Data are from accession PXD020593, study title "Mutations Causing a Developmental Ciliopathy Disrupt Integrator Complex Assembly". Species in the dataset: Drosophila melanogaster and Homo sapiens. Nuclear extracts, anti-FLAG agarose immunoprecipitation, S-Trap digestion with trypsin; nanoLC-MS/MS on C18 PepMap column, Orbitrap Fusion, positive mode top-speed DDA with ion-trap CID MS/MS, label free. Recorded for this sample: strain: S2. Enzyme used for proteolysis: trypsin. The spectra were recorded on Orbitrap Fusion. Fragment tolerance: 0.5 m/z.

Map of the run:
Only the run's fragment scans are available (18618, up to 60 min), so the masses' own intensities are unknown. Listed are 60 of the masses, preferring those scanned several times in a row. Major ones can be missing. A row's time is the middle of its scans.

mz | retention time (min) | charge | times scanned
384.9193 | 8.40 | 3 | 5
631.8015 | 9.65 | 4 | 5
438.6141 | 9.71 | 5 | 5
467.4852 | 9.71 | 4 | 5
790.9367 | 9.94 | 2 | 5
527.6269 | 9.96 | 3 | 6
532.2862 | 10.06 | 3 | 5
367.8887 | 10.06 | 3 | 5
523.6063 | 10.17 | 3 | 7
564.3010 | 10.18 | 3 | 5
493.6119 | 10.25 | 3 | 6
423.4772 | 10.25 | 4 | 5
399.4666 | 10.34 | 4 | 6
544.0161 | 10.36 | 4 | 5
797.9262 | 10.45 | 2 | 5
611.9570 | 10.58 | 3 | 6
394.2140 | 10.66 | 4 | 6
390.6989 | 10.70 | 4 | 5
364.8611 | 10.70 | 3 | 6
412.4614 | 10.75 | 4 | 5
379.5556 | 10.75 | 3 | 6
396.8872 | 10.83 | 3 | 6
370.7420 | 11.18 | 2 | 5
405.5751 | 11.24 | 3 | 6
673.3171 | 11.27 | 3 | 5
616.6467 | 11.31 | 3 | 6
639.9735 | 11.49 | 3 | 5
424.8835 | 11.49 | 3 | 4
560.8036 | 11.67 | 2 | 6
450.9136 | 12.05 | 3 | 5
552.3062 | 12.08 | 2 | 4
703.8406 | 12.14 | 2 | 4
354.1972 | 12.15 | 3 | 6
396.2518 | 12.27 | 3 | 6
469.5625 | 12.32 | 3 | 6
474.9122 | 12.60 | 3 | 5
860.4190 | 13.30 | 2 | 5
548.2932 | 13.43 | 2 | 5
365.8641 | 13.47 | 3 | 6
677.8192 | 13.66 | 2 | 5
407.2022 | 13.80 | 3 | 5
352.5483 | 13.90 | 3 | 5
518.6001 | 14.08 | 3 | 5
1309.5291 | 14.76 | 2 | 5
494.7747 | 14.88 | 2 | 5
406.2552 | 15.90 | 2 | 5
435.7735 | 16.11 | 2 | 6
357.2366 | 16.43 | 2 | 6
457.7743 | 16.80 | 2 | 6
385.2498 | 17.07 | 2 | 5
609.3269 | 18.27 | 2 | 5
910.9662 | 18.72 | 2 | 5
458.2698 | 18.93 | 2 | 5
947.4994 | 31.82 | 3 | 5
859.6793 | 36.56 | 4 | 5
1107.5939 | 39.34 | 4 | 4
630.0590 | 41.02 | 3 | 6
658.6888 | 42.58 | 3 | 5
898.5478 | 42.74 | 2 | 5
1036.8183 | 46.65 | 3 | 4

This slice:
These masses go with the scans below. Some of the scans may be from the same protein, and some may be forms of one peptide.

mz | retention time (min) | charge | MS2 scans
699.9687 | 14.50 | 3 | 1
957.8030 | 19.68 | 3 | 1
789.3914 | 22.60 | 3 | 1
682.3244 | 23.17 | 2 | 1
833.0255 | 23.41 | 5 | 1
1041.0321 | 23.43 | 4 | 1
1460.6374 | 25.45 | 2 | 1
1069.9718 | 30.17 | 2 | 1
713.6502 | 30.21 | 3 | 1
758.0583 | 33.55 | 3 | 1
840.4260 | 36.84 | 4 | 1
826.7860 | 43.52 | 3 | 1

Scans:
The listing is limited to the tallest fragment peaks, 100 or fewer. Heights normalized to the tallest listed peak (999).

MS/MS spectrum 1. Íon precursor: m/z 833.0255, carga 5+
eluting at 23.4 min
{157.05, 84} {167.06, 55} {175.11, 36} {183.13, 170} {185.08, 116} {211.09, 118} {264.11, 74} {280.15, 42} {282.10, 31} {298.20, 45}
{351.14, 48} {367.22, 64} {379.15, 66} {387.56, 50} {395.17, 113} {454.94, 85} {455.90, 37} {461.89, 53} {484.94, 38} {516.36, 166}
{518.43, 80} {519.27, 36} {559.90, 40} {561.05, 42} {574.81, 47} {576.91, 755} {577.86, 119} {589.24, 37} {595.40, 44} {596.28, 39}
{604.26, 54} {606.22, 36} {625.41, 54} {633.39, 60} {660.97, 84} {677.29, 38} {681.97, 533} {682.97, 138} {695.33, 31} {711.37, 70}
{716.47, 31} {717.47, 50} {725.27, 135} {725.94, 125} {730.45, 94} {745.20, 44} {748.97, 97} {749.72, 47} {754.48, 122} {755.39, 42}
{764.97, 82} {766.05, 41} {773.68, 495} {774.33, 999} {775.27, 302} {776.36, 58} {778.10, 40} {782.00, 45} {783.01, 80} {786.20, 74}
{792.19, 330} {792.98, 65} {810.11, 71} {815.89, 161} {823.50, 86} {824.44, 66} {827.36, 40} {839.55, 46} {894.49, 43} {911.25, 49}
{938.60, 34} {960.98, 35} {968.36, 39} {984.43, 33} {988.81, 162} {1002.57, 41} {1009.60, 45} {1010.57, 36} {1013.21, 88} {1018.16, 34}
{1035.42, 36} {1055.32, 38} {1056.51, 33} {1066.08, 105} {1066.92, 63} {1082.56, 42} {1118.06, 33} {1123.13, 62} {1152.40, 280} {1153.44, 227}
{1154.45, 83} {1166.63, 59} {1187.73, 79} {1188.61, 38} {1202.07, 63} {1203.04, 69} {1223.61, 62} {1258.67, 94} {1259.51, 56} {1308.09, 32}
Peak annotations:
| m/z | ion |
|---|---|
| 175.11 | y1 +R |
| 606.22 | y6 |
| 774.33 | y8 +PA |
| 911.25 | y9 +H |
| 968.36 | y10 +G |
| 1055.32 | y11 +S |
| 1152.40 | y12 +P |
| 576.91 | y12(2+) |
| 681.97 | y14(2+) +PL |
| 725.27 | y15(2+) +S |
| 773.68 | y16(2+) +P |
| 823.50 | y17(2+) +V |
| 211.09 | b2 +LP |
| 298.20 | b3 +S |
| 695.33 | b6 +LQR |
| 1035.42 | b9 +PQD |
| 660.97 | b12(2+) +LTA |
| 1066.08 | b19(2+) |
| 748.97 | b20(3+) +N |
| 815.89 | b22(3+) +EA |
| 1258.67 | b23(2+) +A |
| 1308.09 | b24(2+) +V |
| 157.05 | y1-18 |
| 183.13 | a2 |
| 792.19 | b21(3+) or b7 |
| 775.27 | y8 isotope |
| 1153.44 | y12 isotope |
Peptide call: LPSLQRPQDLTALEESHSQNEAAVPSPLPSGHPASGSSLR (very strong, 99%)

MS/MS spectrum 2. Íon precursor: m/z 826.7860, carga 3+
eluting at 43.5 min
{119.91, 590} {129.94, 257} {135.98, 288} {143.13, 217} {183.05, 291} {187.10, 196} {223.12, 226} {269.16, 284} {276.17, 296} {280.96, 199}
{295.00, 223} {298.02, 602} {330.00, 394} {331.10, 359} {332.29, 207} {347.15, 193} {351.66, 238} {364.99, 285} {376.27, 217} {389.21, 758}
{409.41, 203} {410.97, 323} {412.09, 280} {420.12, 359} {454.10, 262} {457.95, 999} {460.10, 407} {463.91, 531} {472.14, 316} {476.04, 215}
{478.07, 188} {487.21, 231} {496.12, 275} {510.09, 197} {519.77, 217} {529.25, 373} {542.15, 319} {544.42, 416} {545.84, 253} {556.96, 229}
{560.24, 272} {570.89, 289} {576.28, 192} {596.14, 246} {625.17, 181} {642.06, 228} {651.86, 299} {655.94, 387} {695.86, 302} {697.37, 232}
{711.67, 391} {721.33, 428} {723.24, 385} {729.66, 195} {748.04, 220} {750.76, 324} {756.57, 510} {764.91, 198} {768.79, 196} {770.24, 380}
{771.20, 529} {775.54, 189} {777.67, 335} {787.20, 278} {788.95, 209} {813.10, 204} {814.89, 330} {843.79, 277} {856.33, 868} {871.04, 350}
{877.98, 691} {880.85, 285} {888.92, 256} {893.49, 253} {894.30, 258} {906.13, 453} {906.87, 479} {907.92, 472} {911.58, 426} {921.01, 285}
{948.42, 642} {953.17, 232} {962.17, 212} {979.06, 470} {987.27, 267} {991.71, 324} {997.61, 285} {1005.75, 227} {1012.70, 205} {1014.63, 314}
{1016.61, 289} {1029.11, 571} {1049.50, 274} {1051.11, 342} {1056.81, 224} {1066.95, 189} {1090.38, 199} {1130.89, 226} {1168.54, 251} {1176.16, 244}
Peak annotations: none made
Peptide call: none found

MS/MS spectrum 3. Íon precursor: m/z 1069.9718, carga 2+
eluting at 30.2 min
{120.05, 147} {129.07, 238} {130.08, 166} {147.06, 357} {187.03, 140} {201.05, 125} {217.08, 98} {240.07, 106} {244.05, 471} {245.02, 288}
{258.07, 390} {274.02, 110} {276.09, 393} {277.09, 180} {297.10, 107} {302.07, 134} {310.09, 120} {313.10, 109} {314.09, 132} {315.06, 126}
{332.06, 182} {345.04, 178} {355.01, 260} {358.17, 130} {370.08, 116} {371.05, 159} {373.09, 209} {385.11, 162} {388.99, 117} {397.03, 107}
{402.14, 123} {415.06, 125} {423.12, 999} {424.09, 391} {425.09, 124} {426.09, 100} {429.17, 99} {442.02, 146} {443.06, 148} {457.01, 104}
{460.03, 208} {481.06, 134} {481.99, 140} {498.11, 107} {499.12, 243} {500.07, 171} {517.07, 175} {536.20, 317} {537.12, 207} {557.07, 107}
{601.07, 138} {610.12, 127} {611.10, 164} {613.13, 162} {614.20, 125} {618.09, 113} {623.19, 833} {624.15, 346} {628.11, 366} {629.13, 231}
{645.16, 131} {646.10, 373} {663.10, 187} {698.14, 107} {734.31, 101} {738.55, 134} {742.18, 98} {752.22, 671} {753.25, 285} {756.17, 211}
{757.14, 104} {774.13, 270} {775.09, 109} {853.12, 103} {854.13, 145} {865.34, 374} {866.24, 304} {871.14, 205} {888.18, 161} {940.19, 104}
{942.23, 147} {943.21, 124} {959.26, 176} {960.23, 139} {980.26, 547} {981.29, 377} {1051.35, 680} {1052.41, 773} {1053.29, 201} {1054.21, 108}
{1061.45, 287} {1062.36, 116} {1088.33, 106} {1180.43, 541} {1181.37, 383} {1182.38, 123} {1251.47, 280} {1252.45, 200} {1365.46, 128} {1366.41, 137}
Peak annotations:
| m/z | ion |
|---|---|
| 147.06 | y1 +K |
| 276.09 | y2 +E |
| 423.12 | y3 +F |
| 536.20 | y4 +L |
| 623.19 | y5 +S |
| 752.22 | y6 +E |
| 865.34 | y7 +I |
| 980.26 | y8 +D |
| 1051.35 | y9 +A |
| 1180.43 | y10 +E |
| 1251.47 | y11 +A |
| 1365.46 | y12 +N |
| 244.05 | b3 +AGD |
| 373.09 | b4 +E |
| 460.03 | b5 +S |
| 517.07 | b6 +G |
| 646.10 | b7 +E |
| 774.13 | b8 +Q |
| 888.18 | b9 +N |
| 959.26 | b10 +A |
| 1088.33 | b11 +E |
| 258.07 | y2-18 |
| 355.01 | b4-18 |
| 442.02 | b5-18 |
| 499.12 | b6-18 |
| 628.11 | b7-18 |
| 756.17 | b8-18 |
| 871.14 | b9-17 |
| 942.23 | b10-17 |
| 345.04 | a4 |
| 618.09 | a7 |
| 129.07 | b2 or y1-18 |
| 120.05 | F immonium |
| 424.09 | y3 isotope |
| 624.15 | y5 isotope |
| 753.25 | y6 isotope |
| 775.09 | b8 isotope |
| 981.29 | y8 isotope |
| 1181.37 | y10 isotope |
| 1252.45 | y11 isotope |
| 1366.41 | y12 isotope |
Peptide call: AGDESGEQNAEADIESLFEK (very strong, 99%)

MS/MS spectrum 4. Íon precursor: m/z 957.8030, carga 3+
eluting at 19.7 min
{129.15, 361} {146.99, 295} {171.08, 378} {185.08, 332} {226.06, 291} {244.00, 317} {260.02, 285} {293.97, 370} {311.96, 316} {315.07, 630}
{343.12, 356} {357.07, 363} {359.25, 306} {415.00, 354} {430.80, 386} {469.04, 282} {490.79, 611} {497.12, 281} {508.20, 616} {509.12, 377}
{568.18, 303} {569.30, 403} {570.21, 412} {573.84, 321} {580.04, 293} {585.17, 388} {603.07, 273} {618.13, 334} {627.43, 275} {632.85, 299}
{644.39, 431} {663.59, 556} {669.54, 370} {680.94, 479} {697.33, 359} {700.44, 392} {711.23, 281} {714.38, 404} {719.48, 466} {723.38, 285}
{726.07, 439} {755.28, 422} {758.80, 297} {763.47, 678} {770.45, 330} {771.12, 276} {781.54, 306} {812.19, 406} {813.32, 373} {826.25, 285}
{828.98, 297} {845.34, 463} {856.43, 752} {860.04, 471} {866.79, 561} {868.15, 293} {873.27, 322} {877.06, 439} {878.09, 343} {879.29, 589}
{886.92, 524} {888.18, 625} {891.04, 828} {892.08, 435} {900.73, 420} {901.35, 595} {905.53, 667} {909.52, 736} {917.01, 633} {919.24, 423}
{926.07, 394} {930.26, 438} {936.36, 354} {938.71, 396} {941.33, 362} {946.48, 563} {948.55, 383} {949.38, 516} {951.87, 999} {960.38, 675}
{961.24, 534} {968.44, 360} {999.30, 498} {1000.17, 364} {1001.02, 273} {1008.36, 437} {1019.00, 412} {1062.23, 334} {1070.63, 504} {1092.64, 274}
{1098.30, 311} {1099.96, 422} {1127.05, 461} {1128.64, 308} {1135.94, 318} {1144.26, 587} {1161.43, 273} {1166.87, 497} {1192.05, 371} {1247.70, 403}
Peak annotations:
| m/z | ion |
|---|---|
| 146.99 | y1 +K |
| 260.02 | y2 +I |
| 359.25 | y3 +V |
| 585.17 | y5 +PE |
| 714.38 | y6 +E |
| 960.38 | y8 +MD |
| 1247.70 | y11 +SSI |
| 508.20 | b4 |
| 763.47 | b13(2+) |
| 856.43 | b15(2+) +VS |
| 1144.26 | b20(2+) |
| 1092.64 | b9-18 |
| 951.87 | p-18(3+) |
Peptide call: KLHEESEKETNEAVSSIMDEPEVIK (very strong, 99%)

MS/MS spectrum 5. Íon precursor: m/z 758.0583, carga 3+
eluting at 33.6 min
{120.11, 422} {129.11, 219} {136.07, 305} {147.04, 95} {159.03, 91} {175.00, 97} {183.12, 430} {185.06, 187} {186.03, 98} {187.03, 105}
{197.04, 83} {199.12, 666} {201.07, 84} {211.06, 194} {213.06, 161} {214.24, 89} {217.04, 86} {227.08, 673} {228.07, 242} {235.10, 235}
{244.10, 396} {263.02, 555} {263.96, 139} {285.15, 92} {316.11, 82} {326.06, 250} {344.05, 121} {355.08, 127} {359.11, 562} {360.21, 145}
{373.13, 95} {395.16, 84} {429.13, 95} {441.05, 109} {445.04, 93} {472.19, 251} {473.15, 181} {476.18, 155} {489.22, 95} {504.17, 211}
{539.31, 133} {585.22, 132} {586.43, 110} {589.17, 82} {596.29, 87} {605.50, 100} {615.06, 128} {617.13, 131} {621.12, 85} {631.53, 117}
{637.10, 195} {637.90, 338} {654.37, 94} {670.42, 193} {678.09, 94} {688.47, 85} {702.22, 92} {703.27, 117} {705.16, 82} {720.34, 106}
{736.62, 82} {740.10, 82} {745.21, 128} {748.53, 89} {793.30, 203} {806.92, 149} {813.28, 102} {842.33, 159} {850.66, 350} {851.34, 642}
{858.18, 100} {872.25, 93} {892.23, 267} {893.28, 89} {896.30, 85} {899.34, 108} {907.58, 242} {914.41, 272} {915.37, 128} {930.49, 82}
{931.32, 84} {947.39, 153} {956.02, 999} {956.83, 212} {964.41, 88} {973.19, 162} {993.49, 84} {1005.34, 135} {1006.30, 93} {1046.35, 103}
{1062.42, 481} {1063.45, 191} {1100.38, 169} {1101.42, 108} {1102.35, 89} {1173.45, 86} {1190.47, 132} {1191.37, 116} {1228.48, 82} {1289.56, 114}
Peak annotations:
| m/z | ion |
|---|---|
| 175.00 | y1 +R |
| 359.11 | y3 +PS |
| 472.19 | y4 +L |
| 585.22 | y5 +L |
| 813.28 | y7 +NN |
| 914.41 | y8 +T |
| 1100.38 | y9 +W |
| 1228.48 | y10 +K |
| 615.06 | y10(2+) |
| 793.30 | y13(2+) +DIE |
| 851.34 | y14(2+) +N[+0.9840] |
| 907.58 | y15(2+) +I |
| 956.02 | y16(2+) +P |
| 637.90 | y16(3+) |
| 263.02 | b2 +FD |
| 244.10 | y2-18 |
| 235.10 | a2 |
| 344.05 | b3-18 or b6(2+) |
| 120.11 | F immonium |
| 159.03 | W immonium |
| 360.21 | y3 isotope |
| 1101.42 | y9 isotope |
Peptide call: FDVPIN[+0.9840]DIEKWTNNLLPSR (strong, 90%)

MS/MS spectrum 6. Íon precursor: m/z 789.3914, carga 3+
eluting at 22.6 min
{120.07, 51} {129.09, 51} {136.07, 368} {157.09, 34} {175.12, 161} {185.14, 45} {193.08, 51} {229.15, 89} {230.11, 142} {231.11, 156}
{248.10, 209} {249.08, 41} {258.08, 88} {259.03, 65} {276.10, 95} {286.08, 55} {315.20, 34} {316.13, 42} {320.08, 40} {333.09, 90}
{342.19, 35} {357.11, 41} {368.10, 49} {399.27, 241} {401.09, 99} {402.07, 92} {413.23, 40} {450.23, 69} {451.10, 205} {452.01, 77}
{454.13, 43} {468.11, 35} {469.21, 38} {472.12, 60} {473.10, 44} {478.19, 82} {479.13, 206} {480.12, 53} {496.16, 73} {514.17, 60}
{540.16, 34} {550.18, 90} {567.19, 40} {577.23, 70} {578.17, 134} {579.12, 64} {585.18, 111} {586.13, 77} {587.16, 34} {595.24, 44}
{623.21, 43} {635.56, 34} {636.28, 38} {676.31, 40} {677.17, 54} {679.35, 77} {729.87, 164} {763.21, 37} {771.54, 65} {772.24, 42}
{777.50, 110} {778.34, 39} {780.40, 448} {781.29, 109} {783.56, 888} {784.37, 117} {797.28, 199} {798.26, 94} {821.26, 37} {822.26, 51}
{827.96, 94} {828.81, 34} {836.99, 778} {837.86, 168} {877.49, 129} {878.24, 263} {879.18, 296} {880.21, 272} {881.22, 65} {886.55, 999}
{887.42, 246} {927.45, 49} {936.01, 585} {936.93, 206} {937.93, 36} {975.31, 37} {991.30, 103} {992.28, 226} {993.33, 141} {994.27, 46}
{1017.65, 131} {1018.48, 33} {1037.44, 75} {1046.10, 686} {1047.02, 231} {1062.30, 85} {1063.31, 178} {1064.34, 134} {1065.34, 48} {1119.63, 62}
Peak annotations:
| m/z | ion |
|---|---|
| 175.12 | y1 +R |
| 797.28 | y6 |
| 679.35 | y12(2+) |
| 729.87 | y13(2+) +T |
| 780.40 | y14(2+) +T |
| 836.99 | y15(2+) +L |
| 886.55 | y16(2+) +V |
| 936.01 | y17(2+) +V |
| 1017.65 | y18(2+) +Y |
| 1046.10 | y19(2+) +G |
| 1119.63 | y20(2+) +F |
| 276.10 | b2 +QF |
| 333.09 | b3 +G |
| 496.16 | b4 +Y |
| 595.24 | b5 +V |
| 827.96 | y15-18(2+) |
| 877.49 | y16-18(2+) |
| 258.08 | b2-18 |
| 315.20 | b3-18 |
| 316.13 | b3-17 |
| 478.19 | b4-18 |
| 479.13 | b4-17 |
| 578.17 | b5-17 |
| 676.31 | b6-18 |
| 248.10 | a2 |
| 399.27 | y6(2+) or y10-18(3+) |
| 783.56 | p-18(3+) |
| 120.07 | F immonium |
| 136.07 | Y immonium |
| 480.12 | b4-17 isotope |
| 579.12 | b5-17 isotope |
| 798.26 | y6 isotope |
Peptide call: QFGYVVLTTSGGIMDHEEARR (very strong, 99%)

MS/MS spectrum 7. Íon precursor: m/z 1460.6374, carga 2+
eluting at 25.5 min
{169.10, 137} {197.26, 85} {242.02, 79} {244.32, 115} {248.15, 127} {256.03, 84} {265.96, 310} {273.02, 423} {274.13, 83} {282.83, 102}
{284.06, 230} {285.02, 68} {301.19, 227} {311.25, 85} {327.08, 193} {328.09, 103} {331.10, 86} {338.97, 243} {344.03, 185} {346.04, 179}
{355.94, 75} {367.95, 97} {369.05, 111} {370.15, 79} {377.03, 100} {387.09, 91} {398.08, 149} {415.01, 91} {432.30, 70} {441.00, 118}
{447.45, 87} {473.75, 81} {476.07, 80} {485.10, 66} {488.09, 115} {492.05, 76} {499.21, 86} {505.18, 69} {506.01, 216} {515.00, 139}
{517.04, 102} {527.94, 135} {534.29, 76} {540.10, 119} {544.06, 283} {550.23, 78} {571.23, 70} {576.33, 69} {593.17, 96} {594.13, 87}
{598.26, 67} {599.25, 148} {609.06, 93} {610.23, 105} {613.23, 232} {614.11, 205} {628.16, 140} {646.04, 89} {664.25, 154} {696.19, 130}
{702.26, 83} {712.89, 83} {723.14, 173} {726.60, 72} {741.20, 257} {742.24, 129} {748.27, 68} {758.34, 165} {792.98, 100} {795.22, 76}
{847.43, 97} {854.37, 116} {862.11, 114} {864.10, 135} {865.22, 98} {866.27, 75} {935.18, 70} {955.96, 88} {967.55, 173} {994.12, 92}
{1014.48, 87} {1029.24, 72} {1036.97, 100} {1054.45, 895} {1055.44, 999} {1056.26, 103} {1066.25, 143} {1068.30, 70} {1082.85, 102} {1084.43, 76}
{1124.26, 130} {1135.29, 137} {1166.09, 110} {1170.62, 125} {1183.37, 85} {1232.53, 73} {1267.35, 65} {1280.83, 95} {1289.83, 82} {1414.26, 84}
Peak annotations:
| m/z | ion |
|---|---|
| 248.15 | y2 +TK |
| 377.03 | y3 +E |
| 506.01 | y4 +E |
| 593.17 | y5 +S |
| 664.25 | y6 +A |
| 1135.29 | y11 |
| 273.02 | b3 +SNA |
| 344.03 | b4 +A |
| 441.00 | b5 +P |
| 540.10 | b6 +V |
| 758.34 | b8 +SM |
| 1055.44 | b11 +PSL |
| 256.03 | b3-17 |
| 327.08 | b4-17 |
| 610.23 | b7-17 |
| 741.20 | b8-17 |
| 1267.35 | b13-18 |
| 599.25 | a7 |
| 742.24 | b8-17 isotope |
| 1056.26 | b11 isotope |
Peptide call: SNAAPVSMPSLDDDNEAAAAEAEASEETK (very strong, 99%)

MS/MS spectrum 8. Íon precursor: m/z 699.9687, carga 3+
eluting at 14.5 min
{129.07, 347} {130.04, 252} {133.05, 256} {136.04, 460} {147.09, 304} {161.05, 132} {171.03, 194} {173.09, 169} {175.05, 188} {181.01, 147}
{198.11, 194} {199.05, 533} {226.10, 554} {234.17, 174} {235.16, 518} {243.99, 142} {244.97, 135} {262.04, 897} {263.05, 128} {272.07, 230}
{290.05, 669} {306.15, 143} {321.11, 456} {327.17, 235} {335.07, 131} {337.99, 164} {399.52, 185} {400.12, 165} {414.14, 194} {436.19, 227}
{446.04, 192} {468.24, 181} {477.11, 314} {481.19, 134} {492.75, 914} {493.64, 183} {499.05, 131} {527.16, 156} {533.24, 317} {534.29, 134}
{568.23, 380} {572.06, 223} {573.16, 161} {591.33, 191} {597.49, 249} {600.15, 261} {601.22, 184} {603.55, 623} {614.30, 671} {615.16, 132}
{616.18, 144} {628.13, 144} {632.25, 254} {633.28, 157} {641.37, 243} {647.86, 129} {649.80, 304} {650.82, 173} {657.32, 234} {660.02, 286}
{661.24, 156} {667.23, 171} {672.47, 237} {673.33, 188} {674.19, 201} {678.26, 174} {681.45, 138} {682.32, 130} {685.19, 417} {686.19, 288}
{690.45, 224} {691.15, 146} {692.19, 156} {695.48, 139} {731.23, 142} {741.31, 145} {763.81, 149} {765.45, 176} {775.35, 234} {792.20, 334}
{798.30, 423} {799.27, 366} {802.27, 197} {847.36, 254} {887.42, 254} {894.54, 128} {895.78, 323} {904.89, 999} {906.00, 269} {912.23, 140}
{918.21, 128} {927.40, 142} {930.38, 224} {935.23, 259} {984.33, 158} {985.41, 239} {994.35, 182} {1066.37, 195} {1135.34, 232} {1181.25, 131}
Peak annotations:
| m/z | ion |
|---|---|
| 147.09 | y1 +K |
| 335.07 | y3 +ST |
| 436.19 | y4 +T |
| 674.19 | y6 +TH |
| 775.35 | y7 +T |
| 935.23 | y8 +C[+57.0215] |
| 1066.37 | y9 +M |
| 591.33 | y10(2+) +D |
| 792.20 | y14(2+) |
| 904.89 | y16(2+) +PQ |
| 290.05 | b2 +C[+57.0215]E |
| 616.18 | b5 +PQT |
| 129.07 | y1-18 |
| 657.32 | y6-17 |
| 272.07 | b2-18 |
| 685.19 | b6-18 |
| 798.30 | b7-18 |
| 133.05 | a1 |
| 262.04 | a2 |
Peptide call: C[+57.0215]EPQTSLTDMC[+57.0215]TTHTSTK (very strong, 99%)

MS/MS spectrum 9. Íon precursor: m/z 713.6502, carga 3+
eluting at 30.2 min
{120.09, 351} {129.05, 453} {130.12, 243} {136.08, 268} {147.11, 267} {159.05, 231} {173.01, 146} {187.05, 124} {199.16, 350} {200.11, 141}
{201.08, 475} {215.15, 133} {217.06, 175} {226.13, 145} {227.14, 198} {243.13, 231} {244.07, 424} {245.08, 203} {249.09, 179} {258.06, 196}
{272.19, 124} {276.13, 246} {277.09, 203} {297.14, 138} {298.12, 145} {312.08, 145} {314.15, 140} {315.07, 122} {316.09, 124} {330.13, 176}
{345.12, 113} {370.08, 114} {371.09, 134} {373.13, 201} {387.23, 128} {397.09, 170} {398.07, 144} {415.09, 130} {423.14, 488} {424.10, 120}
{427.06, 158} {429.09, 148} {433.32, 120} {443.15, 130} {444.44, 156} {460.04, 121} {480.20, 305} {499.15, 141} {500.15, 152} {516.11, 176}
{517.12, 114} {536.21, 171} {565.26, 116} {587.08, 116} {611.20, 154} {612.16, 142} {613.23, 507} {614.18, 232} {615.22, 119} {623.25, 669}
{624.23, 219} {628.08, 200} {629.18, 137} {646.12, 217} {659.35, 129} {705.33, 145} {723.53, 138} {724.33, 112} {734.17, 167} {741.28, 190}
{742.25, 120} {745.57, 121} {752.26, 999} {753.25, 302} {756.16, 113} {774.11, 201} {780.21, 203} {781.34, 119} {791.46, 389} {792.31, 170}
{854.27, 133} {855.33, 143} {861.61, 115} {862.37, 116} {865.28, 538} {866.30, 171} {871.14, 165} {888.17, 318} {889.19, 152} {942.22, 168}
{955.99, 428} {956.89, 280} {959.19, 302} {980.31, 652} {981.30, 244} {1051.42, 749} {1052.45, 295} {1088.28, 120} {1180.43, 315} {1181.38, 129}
Same neutral mass as scan 3, in a different charge state and at about the same time. Recurring here: that scan's y3, y4, y5, y6, y7, y8, y9 and y10.
Peak annotations:
| m/z | ion |
|---|---|
| 147.11 | y1 +K |
| 276.13 | y2 +E |
| 423.14 | y3 +F |
| 536.21 | y4 +L |
| 623.25 | y5 +S |
| 752.26 | y6 +E |
| 865.28 | y7 +I |
| 980.31 | y8 +D |
| 1051.42 | y9 +A |
| 1180.43 | y10 +E |
| 129.05 | b2 +AG |
| 244.07 | b3 +D |
| 373.13 | b4 +E |
| 460.04 | b5 +S |
| 646.12 | b7 +GE |
| 774.11 | b8 +Q |
| 888.17 | b9 +N |
| 959.19 | b10 +A |
| 480.20 | b10(2+) |
| 1088.28 | b11 +E |
| 258.06 | y2-18 |
| 499.15 | b6-18 |
| 628.08 | b7-18 |
| 756.16 | b8-18 |
| 120.09 | F immonium |
| 424.10 | y3 isotope |
| 624.23 | y5 isotope |
| 753.25 | y6 isotope |
| 866.30 | y7 isotope |
| 889.19 | b9 isotope |
| 981.30 | y8 isotope |
| 1052.45 | y9 isotope |
| 1181.38 | y10 isotope |
Peptide call: AGDESGEQNAEADIESLFEK (very strong, 99%)

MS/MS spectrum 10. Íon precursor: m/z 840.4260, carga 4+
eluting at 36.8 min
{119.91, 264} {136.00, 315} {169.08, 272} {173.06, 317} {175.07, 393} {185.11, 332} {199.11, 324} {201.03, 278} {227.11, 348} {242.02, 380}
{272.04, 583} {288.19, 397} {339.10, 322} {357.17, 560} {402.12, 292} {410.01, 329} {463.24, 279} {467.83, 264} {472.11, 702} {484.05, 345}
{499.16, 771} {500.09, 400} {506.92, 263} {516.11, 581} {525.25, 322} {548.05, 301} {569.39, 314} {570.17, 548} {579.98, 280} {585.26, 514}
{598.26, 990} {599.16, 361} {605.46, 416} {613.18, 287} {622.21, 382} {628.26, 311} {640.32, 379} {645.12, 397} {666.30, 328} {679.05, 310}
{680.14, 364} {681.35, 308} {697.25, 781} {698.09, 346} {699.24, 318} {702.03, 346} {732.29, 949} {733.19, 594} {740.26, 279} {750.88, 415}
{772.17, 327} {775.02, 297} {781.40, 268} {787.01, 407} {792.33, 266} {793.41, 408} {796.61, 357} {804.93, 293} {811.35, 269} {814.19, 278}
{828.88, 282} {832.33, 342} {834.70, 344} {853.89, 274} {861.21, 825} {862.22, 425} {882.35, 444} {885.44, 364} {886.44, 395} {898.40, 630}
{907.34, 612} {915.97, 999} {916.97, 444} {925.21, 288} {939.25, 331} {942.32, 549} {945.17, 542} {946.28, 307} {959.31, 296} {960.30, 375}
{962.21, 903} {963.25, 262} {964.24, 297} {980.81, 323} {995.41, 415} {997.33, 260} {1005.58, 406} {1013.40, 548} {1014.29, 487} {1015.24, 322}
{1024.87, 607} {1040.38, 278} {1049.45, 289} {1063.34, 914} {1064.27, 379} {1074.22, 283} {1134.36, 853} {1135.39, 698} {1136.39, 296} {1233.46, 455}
Peak annotations:
| m/z | ion |
|---|---|
| 175.07 | y1 +R |
| 288.19 | y2 +I |
| 402.12 | y3 +N |
| 516.11 | y4 +N |
| 645.12 | y5 +E |
| 732.29 | y6 +S |
| 861.21 | y7 +E |
| 962.21 | y8 +T |
| 1063.34 | y9 +T |
| 1134.36 | y10 +A |
| 1233.46 | y11 +V |
| 915.97 | y18(2+) |
| 227.11 | b2 +LL |
| 484.05 | b4 +QE |
| 585.26 | b5 +T |
| 942.32 | b8 +IDE |
| 1013.40 | b9 +A |
| 925.21 | b8-17 |
| 199.11 | a2 |
| 862.22 | y7 isotope |
| 963.25 | y8 isotope |
| 1064.27 | y9 isotope |
| 1135.39 | y10 isotope |
Peptide call: LLQETIDEALSDSLPASTAAVVATTESENNIR (very strong, 99%)

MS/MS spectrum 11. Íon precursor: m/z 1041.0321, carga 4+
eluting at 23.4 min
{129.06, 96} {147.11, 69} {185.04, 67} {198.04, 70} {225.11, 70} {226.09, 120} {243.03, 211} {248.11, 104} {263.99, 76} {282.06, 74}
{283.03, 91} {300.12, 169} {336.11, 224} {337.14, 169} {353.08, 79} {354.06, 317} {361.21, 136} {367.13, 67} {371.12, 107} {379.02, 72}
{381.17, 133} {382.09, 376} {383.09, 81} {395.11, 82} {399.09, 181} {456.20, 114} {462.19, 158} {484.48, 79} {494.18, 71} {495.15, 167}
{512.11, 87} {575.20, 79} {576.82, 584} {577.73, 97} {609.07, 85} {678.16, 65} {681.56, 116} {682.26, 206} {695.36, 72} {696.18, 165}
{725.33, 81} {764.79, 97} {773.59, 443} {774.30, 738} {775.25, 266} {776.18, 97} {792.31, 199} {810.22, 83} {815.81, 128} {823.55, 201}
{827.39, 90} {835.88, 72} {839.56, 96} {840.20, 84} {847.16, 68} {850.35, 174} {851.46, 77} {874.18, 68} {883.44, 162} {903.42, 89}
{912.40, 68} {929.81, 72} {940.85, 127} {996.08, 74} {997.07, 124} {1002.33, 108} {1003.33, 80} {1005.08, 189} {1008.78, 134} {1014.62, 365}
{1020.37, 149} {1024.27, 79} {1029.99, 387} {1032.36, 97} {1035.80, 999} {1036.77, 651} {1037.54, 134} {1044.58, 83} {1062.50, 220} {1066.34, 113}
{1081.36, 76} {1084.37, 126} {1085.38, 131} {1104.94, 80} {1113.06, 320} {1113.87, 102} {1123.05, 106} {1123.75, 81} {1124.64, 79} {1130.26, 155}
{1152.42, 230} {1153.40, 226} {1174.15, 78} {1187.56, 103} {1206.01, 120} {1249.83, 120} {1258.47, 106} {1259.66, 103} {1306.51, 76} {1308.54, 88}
Same neutral mass as scan 1, in a different charge state and at about the same time. Recurring here: that scan's b6, b23(2+), b24(2+), y8, y12, y12(2+), y15(2+) and y17(2+).
Peak annotations:
| m/z | ion |
|---|---|
| 462.19 | y4 |
| 774.30 | y8 |
| 456.20 | y9(2+) +H |
| 1152.42 | y12 +PSG |
| 576.82 | y12(2+) |
| 725.33 | y15(2+) +SPL |
| 823.55 | y17(2+) +VP |
| 1081.36 | y32(3+) |
| 695.36 | b6 |
| 792.31 | b7 +P |
| 1123.05 | b20(2+) |
| 1187.56 | b21(2+) +E |
| 1258.47 | b23(2+) +AA |
| 839.56 | b23(3+) |
| 1308.54 | b24(2+) +V |
| 1084.37 | b31(3+) |
| 903.42 | b8-17 |
| 775.25 | y8 isotope |
Peptide call: LPSLQRPQDLTALEESHSQNEAAVPSPLPSGHPASGSSLR (very strong, 99%)

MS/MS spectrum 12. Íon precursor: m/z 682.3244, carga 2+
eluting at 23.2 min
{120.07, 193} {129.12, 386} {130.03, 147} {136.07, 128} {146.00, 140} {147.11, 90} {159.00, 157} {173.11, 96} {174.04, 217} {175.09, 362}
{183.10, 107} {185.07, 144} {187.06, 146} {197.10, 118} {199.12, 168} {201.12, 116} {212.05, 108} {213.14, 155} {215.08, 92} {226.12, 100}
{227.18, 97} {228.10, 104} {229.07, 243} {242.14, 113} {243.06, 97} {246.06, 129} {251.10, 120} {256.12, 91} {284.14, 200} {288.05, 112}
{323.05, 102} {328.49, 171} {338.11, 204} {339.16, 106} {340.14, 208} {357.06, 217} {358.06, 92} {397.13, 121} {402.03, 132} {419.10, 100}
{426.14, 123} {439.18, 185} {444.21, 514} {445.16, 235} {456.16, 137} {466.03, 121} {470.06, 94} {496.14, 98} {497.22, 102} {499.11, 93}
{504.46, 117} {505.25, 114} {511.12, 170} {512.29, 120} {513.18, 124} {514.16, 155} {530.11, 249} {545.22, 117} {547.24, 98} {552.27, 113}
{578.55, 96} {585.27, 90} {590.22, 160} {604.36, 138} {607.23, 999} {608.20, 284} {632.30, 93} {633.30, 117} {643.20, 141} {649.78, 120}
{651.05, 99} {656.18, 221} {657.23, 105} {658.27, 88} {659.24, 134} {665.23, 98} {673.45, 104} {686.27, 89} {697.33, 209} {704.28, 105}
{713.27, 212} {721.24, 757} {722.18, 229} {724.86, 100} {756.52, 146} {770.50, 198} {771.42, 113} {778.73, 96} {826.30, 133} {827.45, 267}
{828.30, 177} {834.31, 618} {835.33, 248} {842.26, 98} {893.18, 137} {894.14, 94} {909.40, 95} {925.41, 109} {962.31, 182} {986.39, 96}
Peak annotations:
| m/z | ion |
|---|---|
| 175.09 | y1 +R |
| 338.11 | y2 +Y |
| 439.18 | y3 +T |
| 607.23 | y5 +PA |
| 721.24 | y6 +N |
| 834.31 | y7 +L |
| 174.04 | b1 +[+42.0106]-M |
| 288.05 | b2 +N |
| 402.03 | b3 +N |
| 530.11 | b4 +Q |
| 643.20 | b5 +L |
| 925.41 | b8 +NPA |
| 590.22 | y5-17 |
| 704.28 | y6-17 |
| 513.18 | b4-17 |
| 146.00 | a1 |
| 673.45 | p-18(2+) |
| 136.07 | Y immonium |
| 608.20 | y5 isotope |
| 722.18 | y6 isotope |
| 835.33 | y7 isotope |
Peptide call: [+42.0106]-MNNQLNPATYR (very strong, 99%)

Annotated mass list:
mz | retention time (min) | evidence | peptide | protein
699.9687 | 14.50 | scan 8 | C[+57.0215]EPQTSLTDMC[+57.0215]TTHTSTK | pzg
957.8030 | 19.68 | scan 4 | KLHEESEKETNEAVSSIMDEPEVIK | a variant or close relative of Atac3
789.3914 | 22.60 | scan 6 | QFGYVVLTTSGGIMDHEEARR | RpS15Aa (or a close relative)
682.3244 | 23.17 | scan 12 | [+42.0106]-MNNQLNPATYR | pzg
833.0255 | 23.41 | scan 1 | LPSLQRPQDLTALEESHSQNEAAVPSPLPSGHPASGSSLR | Atac3
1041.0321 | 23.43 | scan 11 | LPSLQRPQDLTALEESHSQNEAAVPSPLPSGHPASGSSLR | Atac3
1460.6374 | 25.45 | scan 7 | SNAAPVSMPSLDDDNEAAAAEAEASEETK | pzg
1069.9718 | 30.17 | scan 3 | AGDESGEQNAEADIESLFEK | pzg
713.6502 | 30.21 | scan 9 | AGDESGEQNAEADIESLFEK | pzg
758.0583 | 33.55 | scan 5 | FDVPIN[+0.9840]DIEKWTNNLLPSR | RpS15Aa
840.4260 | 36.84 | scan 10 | LLQETIDEALSDSLPASTAAVVATTESENNIR | pzg
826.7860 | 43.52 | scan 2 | unknown | -

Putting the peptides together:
- Scans 1, 4 and 11: 2 peptides of Ada2a-containing complex component 3, isoform D (Atac3, M9NFF9) or of its close relatives.
- Scans 3, 7, 8, 9, 10 and 12: 5 peptides of LD15904p (pzg, Q9VP57). These scans cover residues 1-11, 90-107, 460-491, 548-567 and 662-690 of its 996 residues.
- Scans 5 and 6: 2 peptides of Small ribosomal subunit protein uS8A (RpS15Aa, P48149). These scans cover residues 79-118 of its 130 residues. 1 of the peptides could also come from a close relative.